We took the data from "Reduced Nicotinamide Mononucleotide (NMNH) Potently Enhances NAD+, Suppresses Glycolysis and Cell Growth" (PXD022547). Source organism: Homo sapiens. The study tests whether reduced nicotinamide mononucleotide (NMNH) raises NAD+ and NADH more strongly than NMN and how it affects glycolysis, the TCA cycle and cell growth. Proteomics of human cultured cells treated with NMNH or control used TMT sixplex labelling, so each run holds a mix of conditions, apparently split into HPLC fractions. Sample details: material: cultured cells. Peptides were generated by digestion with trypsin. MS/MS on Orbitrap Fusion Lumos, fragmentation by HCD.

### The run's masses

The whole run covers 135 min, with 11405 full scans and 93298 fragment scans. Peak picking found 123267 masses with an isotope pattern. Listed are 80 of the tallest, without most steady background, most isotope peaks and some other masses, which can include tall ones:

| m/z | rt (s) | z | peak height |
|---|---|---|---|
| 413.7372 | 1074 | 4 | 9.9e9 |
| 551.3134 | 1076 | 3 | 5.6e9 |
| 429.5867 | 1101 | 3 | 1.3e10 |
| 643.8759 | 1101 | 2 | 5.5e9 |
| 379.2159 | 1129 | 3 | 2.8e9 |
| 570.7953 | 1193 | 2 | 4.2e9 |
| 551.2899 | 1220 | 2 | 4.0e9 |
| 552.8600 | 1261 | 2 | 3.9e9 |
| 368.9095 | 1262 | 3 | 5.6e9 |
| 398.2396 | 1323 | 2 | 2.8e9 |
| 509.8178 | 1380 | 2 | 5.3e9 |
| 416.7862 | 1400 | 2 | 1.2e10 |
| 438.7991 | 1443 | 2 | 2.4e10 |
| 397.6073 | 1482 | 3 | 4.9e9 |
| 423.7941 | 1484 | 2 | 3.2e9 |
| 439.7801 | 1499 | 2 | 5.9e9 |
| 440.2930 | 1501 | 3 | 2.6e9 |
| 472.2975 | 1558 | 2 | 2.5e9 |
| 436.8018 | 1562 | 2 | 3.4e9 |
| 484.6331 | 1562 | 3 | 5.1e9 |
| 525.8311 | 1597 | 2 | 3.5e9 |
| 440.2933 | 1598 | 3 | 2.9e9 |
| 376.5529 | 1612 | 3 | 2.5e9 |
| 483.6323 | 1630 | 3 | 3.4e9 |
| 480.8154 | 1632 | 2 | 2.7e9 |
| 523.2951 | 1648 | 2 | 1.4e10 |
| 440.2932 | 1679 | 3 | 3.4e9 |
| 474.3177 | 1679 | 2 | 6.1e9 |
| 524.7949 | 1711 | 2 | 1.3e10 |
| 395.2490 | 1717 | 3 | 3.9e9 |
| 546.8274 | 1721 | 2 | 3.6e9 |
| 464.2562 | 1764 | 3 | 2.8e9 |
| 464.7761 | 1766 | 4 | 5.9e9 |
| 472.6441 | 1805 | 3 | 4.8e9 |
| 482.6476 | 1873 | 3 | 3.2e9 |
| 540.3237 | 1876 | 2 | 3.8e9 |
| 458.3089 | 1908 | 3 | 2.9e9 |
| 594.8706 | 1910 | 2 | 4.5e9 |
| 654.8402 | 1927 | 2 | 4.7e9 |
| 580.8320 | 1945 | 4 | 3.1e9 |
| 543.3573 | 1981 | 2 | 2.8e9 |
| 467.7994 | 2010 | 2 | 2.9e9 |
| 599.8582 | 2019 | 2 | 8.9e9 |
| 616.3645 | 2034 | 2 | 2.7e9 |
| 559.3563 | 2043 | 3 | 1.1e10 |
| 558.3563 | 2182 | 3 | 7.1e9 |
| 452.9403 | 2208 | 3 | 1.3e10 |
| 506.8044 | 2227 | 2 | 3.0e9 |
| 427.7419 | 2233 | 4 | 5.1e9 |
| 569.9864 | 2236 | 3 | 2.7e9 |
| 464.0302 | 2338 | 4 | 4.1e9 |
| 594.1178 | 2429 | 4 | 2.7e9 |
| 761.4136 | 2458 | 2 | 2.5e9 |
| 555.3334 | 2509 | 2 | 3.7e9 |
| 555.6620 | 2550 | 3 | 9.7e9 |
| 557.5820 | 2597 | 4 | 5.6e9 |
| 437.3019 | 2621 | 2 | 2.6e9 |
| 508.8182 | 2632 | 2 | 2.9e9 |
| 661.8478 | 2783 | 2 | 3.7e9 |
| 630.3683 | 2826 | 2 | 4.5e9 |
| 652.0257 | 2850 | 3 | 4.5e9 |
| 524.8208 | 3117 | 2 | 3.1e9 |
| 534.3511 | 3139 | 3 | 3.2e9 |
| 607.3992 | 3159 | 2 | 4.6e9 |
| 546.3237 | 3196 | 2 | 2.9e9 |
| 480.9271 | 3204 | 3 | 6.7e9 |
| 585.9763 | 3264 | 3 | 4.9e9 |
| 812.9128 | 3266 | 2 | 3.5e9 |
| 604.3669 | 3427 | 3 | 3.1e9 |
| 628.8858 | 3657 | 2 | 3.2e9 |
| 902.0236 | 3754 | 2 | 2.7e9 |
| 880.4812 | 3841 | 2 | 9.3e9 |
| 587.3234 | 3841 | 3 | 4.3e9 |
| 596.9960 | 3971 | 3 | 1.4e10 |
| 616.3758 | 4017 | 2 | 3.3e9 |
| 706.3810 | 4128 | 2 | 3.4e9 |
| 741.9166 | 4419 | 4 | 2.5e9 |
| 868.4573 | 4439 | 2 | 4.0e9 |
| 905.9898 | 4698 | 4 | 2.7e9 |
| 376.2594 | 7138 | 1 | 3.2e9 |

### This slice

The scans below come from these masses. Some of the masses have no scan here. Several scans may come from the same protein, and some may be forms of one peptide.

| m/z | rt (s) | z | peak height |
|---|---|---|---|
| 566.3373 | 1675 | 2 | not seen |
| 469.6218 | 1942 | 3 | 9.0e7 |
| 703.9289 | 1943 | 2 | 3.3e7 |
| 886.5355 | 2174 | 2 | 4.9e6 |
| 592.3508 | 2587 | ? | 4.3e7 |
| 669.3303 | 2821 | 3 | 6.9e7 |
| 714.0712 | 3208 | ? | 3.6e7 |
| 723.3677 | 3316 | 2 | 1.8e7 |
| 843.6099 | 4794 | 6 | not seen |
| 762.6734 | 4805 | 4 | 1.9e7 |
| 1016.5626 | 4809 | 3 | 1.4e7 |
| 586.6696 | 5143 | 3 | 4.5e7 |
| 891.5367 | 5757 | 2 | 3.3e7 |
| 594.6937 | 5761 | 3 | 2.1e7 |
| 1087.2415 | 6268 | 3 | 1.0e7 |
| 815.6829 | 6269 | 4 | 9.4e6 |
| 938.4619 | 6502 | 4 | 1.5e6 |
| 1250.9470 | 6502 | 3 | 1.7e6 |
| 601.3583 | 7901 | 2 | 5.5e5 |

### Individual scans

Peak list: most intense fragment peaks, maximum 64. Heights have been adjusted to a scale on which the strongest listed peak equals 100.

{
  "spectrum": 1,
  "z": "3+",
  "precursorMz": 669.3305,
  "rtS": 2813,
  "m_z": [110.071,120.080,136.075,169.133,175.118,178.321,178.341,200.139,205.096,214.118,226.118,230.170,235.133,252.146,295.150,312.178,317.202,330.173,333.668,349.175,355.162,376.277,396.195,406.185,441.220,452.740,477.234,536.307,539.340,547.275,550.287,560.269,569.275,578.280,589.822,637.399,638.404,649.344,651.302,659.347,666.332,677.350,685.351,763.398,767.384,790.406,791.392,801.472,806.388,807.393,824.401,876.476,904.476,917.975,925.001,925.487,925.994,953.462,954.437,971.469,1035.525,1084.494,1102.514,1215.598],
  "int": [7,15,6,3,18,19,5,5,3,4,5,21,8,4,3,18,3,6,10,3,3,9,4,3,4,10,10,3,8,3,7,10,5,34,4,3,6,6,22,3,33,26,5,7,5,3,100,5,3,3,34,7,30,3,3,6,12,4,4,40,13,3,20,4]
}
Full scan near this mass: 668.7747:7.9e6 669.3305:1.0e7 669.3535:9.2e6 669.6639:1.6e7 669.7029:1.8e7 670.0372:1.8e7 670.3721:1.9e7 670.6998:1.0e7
Candidates, best first:
1) (tmt)-SC(cam)TVNIMFGTPQEHR (0.99)
Peak identities: 791.392 [b5] | 971.469 [y8] | 578.280 [b3] | 824.401 [y7] | 666.332 [y5] | 904.476 [b6] | 677.350 [b4] | 230.170 [intact tag] | 1102.514 [y9] | 175.118 [y1] | 312.178 [y2] | 120.080 [imm. F] | 1035.525 [b7] | 477.234 [b2] | 333.668 [y5^2] | 560.269 [b3-H2O] | 763.398 [a5] | 550.287 [a3] | 110.071 [imm. H] | 876.476 [a6] | 767.384 [y6] | 569.275 [y4] | 226.118 [internal-PQ] | 441.220 [y3] | 214.118 [internal-VN] | 954.437 [y8-NH3] | 953.462 [y8-H2O] | 1215.598 [y10] | 355.162 [internal-PQE] | 806.388 [y7-H2O] | 295.150 [y2-NH3] | 317.202 [b1] | 1084.494 [y9-H2O] | 205.096 [internal-FG]

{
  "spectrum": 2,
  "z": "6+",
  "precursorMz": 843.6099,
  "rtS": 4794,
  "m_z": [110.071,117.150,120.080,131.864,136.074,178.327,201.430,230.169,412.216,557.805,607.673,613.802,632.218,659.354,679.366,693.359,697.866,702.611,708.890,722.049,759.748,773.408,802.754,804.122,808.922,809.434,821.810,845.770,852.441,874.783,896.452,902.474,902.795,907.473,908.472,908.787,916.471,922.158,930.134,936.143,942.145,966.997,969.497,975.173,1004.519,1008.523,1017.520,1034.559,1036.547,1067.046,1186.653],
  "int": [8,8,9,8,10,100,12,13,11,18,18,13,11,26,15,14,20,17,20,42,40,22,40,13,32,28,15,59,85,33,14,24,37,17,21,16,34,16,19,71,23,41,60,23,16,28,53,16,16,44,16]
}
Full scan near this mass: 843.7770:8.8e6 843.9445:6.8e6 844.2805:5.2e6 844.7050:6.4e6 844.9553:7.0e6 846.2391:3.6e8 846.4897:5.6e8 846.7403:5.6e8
Candidates, best first: no reliable match

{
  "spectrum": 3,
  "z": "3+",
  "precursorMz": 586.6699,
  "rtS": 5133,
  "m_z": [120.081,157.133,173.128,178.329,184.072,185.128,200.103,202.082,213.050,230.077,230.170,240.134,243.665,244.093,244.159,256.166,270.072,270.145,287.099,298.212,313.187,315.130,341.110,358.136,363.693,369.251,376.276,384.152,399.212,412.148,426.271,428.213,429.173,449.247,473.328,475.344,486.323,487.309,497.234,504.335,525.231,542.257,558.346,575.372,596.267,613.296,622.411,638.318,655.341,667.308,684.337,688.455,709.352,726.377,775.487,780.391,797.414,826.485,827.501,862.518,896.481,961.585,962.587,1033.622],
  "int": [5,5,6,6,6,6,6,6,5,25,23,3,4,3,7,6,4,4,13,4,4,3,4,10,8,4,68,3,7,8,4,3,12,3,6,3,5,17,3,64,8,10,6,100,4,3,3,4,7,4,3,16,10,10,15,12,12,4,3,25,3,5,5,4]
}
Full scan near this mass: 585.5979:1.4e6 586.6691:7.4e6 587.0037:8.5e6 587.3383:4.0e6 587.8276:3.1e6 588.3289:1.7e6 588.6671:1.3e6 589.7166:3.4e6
Candidates, best first: unknown

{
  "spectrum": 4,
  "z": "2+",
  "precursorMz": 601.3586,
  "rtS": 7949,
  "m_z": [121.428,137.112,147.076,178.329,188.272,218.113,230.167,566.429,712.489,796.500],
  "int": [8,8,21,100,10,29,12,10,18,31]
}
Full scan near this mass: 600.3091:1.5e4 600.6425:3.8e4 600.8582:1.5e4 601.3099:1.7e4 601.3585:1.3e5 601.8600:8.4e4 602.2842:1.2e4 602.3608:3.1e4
Candidates, best first:
1) (tmt)-IRRGWER (0.50)
Peak identities: 712.489 [b4]

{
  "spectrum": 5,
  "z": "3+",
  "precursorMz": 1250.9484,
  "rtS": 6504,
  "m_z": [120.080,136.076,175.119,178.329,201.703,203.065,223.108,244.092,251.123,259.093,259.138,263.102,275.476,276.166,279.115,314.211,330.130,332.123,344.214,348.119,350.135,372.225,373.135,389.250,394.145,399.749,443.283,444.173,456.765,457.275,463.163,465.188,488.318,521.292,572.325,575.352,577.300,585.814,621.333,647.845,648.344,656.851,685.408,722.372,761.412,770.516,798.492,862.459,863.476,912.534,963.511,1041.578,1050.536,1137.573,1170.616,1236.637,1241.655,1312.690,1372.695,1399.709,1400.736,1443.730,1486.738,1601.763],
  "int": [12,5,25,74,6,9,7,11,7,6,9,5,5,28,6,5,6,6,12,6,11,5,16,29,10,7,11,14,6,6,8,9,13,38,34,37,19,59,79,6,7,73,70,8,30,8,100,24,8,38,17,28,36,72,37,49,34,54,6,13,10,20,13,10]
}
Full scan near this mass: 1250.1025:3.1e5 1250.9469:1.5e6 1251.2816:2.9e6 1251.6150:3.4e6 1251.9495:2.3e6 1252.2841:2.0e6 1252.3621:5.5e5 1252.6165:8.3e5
Candidates, best first:
1) (tmt)-NVELINEEAAMFDSLLMDSYVSSTTGESVITR (0.99)
Peak identities: 798.492 [b5] | 1137.573 [y11] | 685.408 [b4] | 1312.690 [b10] | 1236.637 [y12] | 912.534 [b6] | 575.352 [y5] | 1170.616 [b8] | 1050.536 [y10] | 1241.655 [b9] | 572.325 [b3] | 761.412 [y7] | 389.250 [y3] | 1041.578 [b7] | 276.166 [y2] | 175.119 [y1] | 862.459 [y8] | 1443.730 [b11] | 963.511 [y9] | 373.135 [internal-NEE] | 444.173 [internal-NEEA] | 1399.709 [y13] | 1486.738 [y14] | 488.318 [y4] | 120.080 [imm. F] | 344.214 [b1] | 244.092 [internal-NE] | 443.283 [b2] | 350.135 [internal-FDS] | 1601.763 [y15] | 394.145 [internal-MFD] | 259.138 [y2-NH3] | 203.065 [internal-DS] | 251.123 [internal-MF-CO] | 332.123 [internal-FDS-H2O] | 279.115 [internal-MF] | 259.093 [internal-EE] | 330.130 [internal-EEA] | 372.225 [y3-NH3] | 136.076 [imm. Y] | 263.102 [internal-FD]

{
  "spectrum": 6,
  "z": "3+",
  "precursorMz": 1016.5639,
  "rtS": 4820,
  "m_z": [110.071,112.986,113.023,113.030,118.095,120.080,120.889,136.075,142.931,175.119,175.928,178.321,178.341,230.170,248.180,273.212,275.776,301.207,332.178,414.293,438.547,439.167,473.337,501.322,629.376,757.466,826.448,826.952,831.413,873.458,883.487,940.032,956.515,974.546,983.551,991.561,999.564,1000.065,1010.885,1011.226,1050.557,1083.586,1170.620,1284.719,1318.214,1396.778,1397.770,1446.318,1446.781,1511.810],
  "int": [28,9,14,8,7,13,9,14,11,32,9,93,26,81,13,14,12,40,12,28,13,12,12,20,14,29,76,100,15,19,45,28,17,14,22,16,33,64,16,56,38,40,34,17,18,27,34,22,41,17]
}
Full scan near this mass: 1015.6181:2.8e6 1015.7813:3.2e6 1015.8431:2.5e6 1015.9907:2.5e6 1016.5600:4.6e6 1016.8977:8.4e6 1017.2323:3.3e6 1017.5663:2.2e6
Candidates, best first:
1) (tmt)-ALSYASLDK(tmt)EDLLSPINQNTLQR (0.90)
Peak identities: 826.952 [b11^2 M+1] | 230.170 [intact tag] | 826.448 [b11^2] | 1000.065 [y15^2 M+1] | 1011.226 [p-NH3^3 M+1] | 1083.586 [y9] | 301.207 [b1] | 1050.557 [b8] | 1397.770 [y12 M+1] | 1170.620 [y10] | 999.564 [y15^2] | 175.119 [y1] | 414.293 [b2] | 1396.778 [y12] | 501.322 [b3] | 873.458 [y7] | 1511.810 [y13] | 1010.885 [p-NH3^3] | 974.546 [b14-NH3^2] | 273.212 [a1] | 136.075 [imm. Y]

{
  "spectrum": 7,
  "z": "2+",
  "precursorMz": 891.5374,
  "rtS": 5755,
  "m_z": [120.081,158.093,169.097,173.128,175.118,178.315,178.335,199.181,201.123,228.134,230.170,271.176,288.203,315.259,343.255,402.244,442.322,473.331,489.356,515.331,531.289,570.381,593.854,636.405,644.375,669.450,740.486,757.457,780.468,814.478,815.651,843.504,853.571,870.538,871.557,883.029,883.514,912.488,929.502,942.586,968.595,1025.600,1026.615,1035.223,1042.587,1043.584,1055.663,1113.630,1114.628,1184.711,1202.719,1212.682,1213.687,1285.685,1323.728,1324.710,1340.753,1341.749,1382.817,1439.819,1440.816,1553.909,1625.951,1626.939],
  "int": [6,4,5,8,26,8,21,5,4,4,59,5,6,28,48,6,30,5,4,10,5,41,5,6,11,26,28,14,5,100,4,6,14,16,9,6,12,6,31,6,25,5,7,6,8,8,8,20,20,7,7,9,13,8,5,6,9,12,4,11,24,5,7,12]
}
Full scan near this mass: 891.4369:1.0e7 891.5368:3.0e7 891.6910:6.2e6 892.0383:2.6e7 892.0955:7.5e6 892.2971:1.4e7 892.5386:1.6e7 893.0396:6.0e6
Candidates, best first:
1) (tmt)-IVQVALN(deam)GLENILR (0.99)
Peak identities: 814.478 [y7] | 230.170 [intact tag] | 343.255 [b1] | 570.381 [b3] | 929.502 [y8] | 442.322 [b2] | 740.486 [b5] | 315.259 [a1] | 175.118 [y1] | 669.450 [b4] | 968.595 [b7] | 1114.628 [y10 M+1] | 1113.630 [y10] | 757.457 [y6] | 853.571 [b6] | 1341.749 [y12 M+1] | 644.375 [y5] | 1439.819 [y13] | 515.331 [y4] | 1340.753 [y12] | 1043.584 [y9 M+1] | 1042.587 [y9] | 883.029 [p-NH3^2] | 288.203 [y2] | 1323.728 [y12-NH3] | 271.176 [y2-NH3] | 158.093 [y1-NH3] | 228.134 [internal-VQ]

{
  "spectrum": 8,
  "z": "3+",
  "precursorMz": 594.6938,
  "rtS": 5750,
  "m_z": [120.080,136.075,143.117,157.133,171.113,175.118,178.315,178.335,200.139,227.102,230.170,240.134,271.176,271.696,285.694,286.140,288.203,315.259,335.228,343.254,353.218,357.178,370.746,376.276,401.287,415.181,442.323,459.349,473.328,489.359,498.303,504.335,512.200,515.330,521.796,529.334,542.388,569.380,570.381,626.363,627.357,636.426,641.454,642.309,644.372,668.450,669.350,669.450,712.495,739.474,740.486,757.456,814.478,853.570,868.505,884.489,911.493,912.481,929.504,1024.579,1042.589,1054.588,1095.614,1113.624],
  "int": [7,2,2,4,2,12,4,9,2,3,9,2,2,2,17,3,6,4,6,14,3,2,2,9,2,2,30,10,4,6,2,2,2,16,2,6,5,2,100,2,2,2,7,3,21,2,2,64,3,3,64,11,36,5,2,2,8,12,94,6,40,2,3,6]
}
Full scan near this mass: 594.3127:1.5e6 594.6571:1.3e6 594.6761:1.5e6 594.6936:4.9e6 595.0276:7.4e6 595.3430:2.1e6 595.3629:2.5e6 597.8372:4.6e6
The same neutral mass as scan 7, in a different charge state and at about the same time. Recurring here: that scan's y2, y4, y5, y6, y7, y8, y9 and y10.
Candidates, best first:
1) (tmt)-IVQVALN(deam)GLENILR (0.99)
Peak identities: 570.381 [b3] | 929.504 [y8] | 740.486 [b5] | 669.450 [b4] | 1042.589 [y9] | 814.478 [y7] | 442.323 [b2] | 644.372 [y5] | 515.330 [y4] | 343.254 [b1] | 175.118 [y1] | 912.481 [y8-NH3] | 757.456 [y6] | 230.170 [intact tag] | 911.493 [y8-H2O] | 641.454 [a4] | 1113.624 [y10] | 1024.579 [y9-H2O] | 288.203 [y2] | 853.570 [b6] | 542.388 [a3] | 315.259 [a1] | 712.495 [a5] | 1095.614 [y10-H2O] | 286.140 [internal-LN(deam)G] | 401.287 [y3] | 626.363 [y5-H2O] | 271.176 [y2-NH3] | 521.796 [y9^2] | 357.178 [internal-LEN] | 143.117 [internal-VA-CO] | 498.303 [y4-NH3] | 415.181 [internal-N(deam)GLE] | 171.113 [internal-VA]

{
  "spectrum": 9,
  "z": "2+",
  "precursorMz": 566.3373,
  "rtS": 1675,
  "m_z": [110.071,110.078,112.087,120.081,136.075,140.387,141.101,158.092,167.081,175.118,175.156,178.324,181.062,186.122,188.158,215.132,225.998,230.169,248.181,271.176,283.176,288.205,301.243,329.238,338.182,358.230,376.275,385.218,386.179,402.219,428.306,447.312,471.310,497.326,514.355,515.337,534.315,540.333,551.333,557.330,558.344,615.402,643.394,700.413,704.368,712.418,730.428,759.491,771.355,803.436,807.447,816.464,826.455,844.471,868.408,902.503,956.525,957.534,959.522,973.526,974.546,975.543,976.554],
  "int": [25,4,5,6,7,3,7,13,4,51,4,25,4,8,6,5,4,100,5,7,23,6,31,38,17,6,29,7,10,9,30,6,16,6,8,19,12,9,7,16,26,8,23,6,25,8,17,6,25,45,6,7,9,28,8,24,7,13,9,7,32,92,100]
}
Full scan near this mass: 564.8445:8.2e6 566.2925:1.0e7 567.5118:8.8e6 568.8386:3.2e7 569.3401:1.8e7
Candidates, best first:
1) (tmt)-VVSQSNLR (0.99)
Peak identities: 230.169 [intact tag] | 175.118 [y1] | 803.436 [y7] | 329.238 [b1] | 301.243 [a1] | 428.306 [b2] | 844.471 [b6] | 704.368 [y6] | 643.394 [b4] | 515.337 [b3] | 730.428 [b5] | 557.330 [p-H2O^2] | 158.092 [y1-NH3] | 402.219 [y7^2] | 826.455 [b6-H2O] | 712.418 [b5-H2O] | 615.402 [a4] | 385.218 [y3-NH3] | 271.176 [y2-NH3] | 288.205 [y2] | 497.326 [b3-H2O] | 112.087 [imm. R-NH3]

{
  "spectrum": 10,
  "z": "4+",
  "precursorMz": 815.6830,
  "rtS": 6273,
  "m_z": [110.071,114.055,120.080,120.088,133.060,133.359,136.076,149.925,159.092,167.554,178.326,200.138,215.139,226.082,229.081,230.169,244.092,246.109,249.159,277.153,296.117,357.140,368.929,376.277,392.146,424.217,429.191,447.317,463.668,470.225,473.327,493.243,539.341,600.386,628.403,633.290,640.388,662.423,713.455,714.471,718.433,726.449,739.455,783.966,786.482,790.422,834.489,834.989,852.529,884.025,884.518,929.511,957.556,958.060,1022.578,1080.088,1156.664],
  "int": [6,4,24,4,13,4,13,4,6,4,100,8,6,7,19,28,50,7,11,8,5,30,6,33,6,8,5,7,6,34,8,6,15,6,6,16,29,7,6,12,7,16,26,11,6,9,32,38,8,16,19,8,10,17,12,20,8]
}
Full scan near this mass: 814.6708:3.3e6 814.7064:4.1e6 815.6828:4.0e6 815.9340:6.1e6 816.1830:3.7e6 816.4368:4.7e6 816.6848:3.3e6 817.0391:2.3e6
Candidates, best first:
1) (ac)-ADQLYLENIDEFVTDQNK(tmt)IVTYK(tmt) (0.99)
Peak identities: 244.092 [internal-DQ] | 834.989 [y10^2 M+1] | 470.225 [b4] | 376.277 [y1] | 834.489 [y10^2] | 357.140 [b3] | 640.388 [y3] | 230.169 [intact tag] | 739.455 [y4] | 120.080 [imm. F] | 229.081 [b2] | 958.060 [y12^2 M+1] | 884.025 [y11^2] | 633.290 [b5] | 726.449 [y8^2] | 539.341 [y2] | 136.076 [imm. Y] | 783.966 [y9^2] | 249.159 [internal-LY-CO] | 957.556 [y12^2] | 852.529 [y5] | 277.153 [internal-LY] | 662.423 [y7^2] | 713.455 [internal-QNK(tmt)I] | 392.146 [internal-DEF] | 114.055 [b1]

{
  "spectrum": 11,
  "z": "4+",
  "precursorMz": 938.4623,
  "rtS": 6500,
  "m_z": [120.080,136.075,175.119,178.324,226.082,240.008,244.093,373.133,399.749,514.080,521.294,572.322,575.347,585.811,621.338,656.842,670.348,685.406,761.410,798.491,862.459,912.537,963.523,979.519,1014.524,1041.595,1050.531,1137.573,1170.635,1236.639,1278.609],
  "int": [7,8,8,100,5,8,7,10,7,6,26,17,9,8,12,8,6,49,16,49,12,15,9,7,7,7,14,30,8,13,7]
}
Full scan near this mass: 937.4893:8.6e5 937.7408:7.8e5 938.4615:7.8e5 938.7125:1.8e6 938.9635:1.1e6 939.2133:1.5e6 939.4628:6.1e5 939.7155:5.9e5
Same neutral mass as scan 5, in a different charge state and at about the same time. The peaks in common include that scan's y1, y5, y7, y8, y9, y10, y11 and y12.
Candidates, best first:
1) (tmt)-NVELINEEAAMFDSLLMDSYVSSTTGESVITR (0.90)
Peak identities: 798.491 [b5] | 685.406 [b4] | 1137.573 [y11] | 572.322 [b3] | 761.410 [y7] | 912.537 [b6] | 1050.531 [y10] | 1236.639 [y12] | 862.459 [y8] | 373.133 [internal-NEE] | 963.523 [y9] | 575.347 [y5] | 1170.635 [b8] | 175.119 [y1] | 136.075 [imm. Y] | 120.080 [imm. F] | 244.093 [internal-NE] | 1041.595 [b7] | 226.082 [internal-NE-H2O]

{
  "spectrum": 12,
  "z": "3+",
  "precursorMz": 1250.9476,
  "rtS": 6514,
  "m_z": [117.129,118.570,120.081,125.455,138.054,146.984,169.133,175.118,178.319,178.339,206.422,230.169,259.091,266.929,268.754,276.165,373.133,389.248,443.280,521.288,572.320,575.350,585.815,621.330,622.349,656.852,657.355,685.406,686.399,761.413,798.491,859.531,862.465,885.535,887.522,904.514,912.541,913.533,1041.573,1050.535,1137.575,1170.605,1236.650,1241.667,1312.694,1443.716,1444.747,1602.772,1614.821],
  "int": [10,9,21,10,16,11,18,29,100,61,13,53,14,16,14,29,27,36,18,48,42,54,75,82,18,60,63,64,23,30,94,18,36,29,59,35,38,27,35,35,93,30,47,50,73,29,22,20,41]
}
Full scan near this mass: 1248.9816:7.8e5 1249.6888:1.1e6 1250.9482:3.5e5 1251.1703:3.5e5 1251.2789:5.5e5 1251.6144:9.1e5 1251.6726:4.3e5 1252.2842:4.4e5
Same neutral mass as scan 11, in a different charge state and at about the same time. Recurring here: that scan's b7, y1, y5, y7, y8, y10, y11 and y12.
Candidates, best first:
1) (tmt)-NVELINEEAAMFDSLLMDSYVSSTTGESVITR (0.99)
Peak identities: 798.491 [b5] | 1137.575 [y11] | 1312.694 [b10] | 685.406 [b4] | 575.350 [y5] | 230.169 [intact tag] | 1241.667 [b9] | 1236.650 [y12] | 572.320 [b3] | 912.541 [b6] | 862.465 [y8] | 389.248 [y3] | 1041.573 [b7] | 1050.535 [y10] | 761.413 [y7] | 1170.605 [b8] | 175.118 [y1] | 276.165 [y2] | 1443.716 [b11] | 373.133 [internal-NEE] | 120.081 [imm. F] | 443.280 [b2] | 259.091 [internal-EE]

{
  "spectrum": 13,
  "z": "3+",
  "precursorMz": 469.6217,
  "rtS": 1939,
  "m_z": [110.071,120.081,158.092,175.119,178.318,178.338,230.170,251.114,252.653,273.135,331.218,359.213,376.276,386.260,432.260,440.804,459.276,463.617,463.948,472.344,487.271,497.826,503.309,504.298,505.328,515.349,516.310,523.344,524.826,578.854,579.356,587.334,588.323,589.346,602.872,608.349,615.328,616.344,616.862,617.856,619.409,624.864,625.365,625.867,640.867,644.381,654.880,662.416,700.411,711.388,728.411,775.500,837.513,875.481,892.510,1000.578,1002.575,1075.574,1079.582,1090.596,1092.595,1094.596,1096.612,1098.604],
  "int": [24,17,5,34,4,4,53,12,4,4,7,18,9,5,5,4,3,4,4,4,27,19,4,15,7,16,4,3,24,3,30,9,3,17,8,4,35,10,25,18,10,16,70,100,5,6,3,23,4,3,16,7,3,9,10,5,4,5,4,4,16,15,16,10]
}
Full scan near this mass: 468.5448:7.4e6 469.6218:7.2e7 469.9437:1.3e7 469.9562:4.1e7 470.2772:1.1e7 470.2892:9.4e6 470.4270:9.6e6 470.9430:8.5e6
Candidates, best first:
1) (tmt)-EQQLFK(tmt)R (0.99)
Peak identities: 230.170 [intact tag] | 615.328 [b3] | 175.119 [y1] | 487.271 [b2] | 524.826 [y6^2] | 662.416 [y3-NH3] | 359.213 [b1] | 120.081 [imm. F] | 515.349 [y2-NH3] | 728.411 [b4] | 875.481 [b5] | 587.334 [a3] | 775.500 [y4-NH3] | 331.218 [a1] | 158.092 [y1-NH3] | 516.310 [y6-NH3^2] | 463.948 [p-NH3^3] | 463.617 [p-H2O^3] | 711.388 [b4-NH3] | 459.276 [a2]

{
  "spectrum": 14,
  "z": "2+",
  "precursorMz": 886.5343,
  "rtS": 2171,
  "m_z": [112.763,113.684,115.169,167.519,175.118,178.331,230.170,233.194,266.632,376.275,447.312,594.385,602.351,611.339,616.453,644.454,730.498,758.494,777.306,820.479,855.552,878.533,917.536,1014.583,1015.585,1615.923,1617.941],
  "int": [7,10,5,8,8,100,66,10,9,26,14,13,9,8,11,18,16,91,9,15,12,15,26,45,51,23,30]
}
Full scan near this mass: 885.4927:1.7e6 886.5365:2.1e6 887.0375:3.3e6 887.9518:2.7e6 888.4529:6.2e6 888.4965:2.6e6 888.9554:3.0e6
Candidates, best first:
1) (tmt)-GK(tmt)NPPPEFAK(tmt) (0.99)
Peak identities: 758.494 [b3] | 230.170 [intact tag] | 1015.585 [y7 M+1] | 1014.583 [y7] | 376.275 [y1] | 917.536 [y6] | 644.454 [b2] | 730.498 [a3] | 820.479 [y5] | 447.312 [y2] | 594.385 [y3] | 855.552 [b4] | 616.453 [a2]

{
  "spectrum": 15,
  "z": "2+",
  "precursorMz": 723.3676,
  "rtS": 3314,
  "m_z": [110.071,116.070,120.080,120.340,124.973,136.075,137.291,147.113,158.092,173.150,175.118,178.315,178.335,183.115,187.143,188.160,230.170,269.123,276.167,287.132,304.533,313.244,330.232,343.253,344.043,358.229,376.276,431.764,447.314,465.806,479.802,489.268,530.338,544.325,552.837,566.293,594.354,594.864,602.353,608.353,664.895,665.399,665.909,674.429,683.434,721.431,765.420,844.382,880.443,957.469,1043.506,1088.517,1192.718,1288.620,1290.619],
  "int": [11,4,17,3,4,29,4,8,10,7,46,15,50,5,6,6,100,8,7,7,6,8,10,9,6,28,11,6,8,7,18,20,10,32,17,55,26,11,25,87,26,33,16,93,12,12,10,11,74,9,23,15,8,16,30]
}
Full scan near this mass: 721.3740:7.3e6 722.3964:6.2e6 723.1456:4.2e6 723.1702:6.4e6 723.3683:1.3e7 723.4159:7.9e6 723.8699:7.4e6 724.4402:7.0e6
Candidates, best first:
1) (tmt)-QMLYDYVER (0.99)
Peak identities: 230.170 [intact tag] | 880.443 [b5] | 566.293 [y4] | 175.118 [y1] | 136.075 [imm. Y] | 358.229 [b1] | 602.353 [b3] | 1043.506 [b6] | 489.268 [b2] | 1088.517 [y8] | 844.382 [y6] | 158.092 [y1-NH3] | 330.232 [a1] | 765.420 [b4] | 957.469 [y7] | 287.132 [y2-NH3]

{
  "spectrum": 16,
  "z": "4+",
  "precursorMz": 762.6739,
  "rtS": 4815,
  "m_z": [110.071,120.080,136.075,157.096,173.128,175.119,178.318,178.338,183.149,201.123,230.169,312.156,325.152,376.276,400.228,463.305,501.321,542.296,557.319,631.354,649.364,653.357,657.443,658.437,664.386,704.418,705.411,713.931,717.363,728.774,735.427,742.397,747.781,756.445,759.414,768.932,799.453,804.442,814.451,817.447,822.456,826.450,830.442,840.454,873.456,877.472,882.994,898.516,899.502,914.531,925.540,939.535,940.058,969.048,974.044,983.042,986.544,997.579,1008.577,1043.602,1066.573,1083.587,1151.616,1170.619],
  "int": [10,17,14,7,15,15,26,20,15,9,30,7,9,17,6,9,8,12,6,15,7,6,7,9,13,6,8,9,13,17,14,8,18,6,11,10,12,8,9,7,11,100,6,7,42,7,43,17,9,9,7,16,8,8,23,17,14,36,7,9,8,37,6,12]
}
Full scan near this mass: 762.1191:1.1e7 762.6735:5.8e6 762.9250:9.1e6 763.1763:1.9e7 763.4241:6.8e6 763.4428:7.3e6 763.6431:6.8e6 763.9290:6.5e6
Same neutral mass as scan 6, at another charge and at about the same time. Shared peaks include that scan's b3, b11^2, y1, y7, y9 and y10.
Candidates, best first:
1) (tmt)-ALSYASLDK(tmt)EDLLSPINQNTLQR (0.99)
Peak identities: 826.450 [b11^2] | 882.994 [b12^2] | 873.456 [y7] | 1083.587 [y9] | 230.169 [intact tag] | 974.044 [b14-H2O^2] | 983.042 [b14^2] | 939.535 [b13^2] | 631.354 [y5] | 175.119 [y1] | 173.128 [internal-LS-CO] | 735.427 [b5] | 986.544 [y8] | 136.075 [imm. Y] | 664.386 [b4] | 717.363 [internal-DK(tmt)ED] | 1170.619 [y10] | 542.296 [y9^2] | 759.414 [y6] | 822.456 [b6] | 768.932 [b10^2] | 201.123 [internal-LS] | 742.397 [y6-NH3] | 1066.573 [y9-NH3] | 804.442 [b6-H2O] | 501.321 [b3] | 817.447 [b11-H2O^2] | 704.418 [b9^2]

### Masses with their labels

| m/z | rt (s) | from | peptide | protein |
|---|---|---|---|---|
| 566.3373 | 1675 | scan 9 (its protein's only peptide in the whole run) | (tmt)-VVSQSNLR | LAMA1 (rests on one peptide) |
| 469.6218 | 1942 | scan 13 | (tmt)-EQQLFK(tmt)R | KPNA6 |
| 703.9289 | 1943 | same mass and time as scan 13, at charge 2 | (tmt)-EQQLFK(tmt)R | KPNA6 |
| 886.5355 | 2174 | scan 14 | (tmt)-GK(tmt)NPPPEFAK(tmt) | KPNA6 |
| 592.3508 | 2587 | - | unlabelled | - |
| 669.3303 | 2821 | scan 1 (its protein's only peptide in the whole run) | (tmt)-SC(cam)TVNIMFGTPQEHR | NCOA5 (rests on one peptide) |
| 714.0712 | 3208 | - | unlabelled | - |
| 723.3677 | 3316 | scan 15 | (tmt)-QMLYDYVER | POLD3 |
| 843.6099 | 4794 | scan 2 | unlabelled | - |
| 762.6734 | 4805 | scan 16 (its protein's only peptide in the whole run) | (tmt)-ALSYASLDK(tmt)EDLLSPINQNTLQR | RICTOR (rests on one peptide) |
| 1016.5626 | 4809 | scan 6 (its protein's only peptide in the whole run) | (tmt)-ALSYASLDK(tmt)EDLLSPINQNTLQR | RICTOR (rests on one peptide) |
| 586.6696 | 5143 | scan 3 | unlabelled | - |
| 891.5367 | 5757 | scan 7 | (tmt)-IVQVALN(deam)GLENILR | KPNA6 (or a close relative) |
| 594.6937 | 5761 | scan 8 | (tmt)-IVQVALN(deam)GLENILR | KPNA6 (or a close relative) |
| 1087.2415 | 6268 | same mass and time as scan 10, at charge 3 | (ac)-ADQLYLENIDEFVTDQNK(tmt)IVTYK(tmt) | POLD3 |
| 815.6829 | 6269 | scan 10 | (ac)-ADQLYLENIDEFVTDQNK(tmt)IVTYK(tmt) | POLD3 |
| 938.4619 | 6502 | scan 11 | (tmt)-NVELINEEAAMFDSLLMDSYVSSTTGESVITR | KPNA6 |
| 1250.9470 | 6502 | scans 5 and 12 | (tmt)-NVELINEEAAMFDSLLMDSYVSSTTGESVITR | KPNA6 |
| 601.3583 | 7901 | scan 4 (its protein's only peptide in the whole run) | (tmt)-IRRGWER (uncertain) | STEAP3, if the peptide is right (rests on one peptide) |

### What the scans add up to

- Scans 5, 7, 8, 11, 12, 13 and 14: 4 peptides of Importin subunit alpha-7 (KPNA6, O60684). These scans cover residues 44-50, 52-83, 240-249 and 437-450 of its 536 residues. 1 of the peptides could also come from a close relative.
- Scans 10 and 15: 2 peptides of DNA polymerase delta subunit 3 (POLD3, Q15054). These scans cover residues 2-24 and 39-47 of its 466 residues.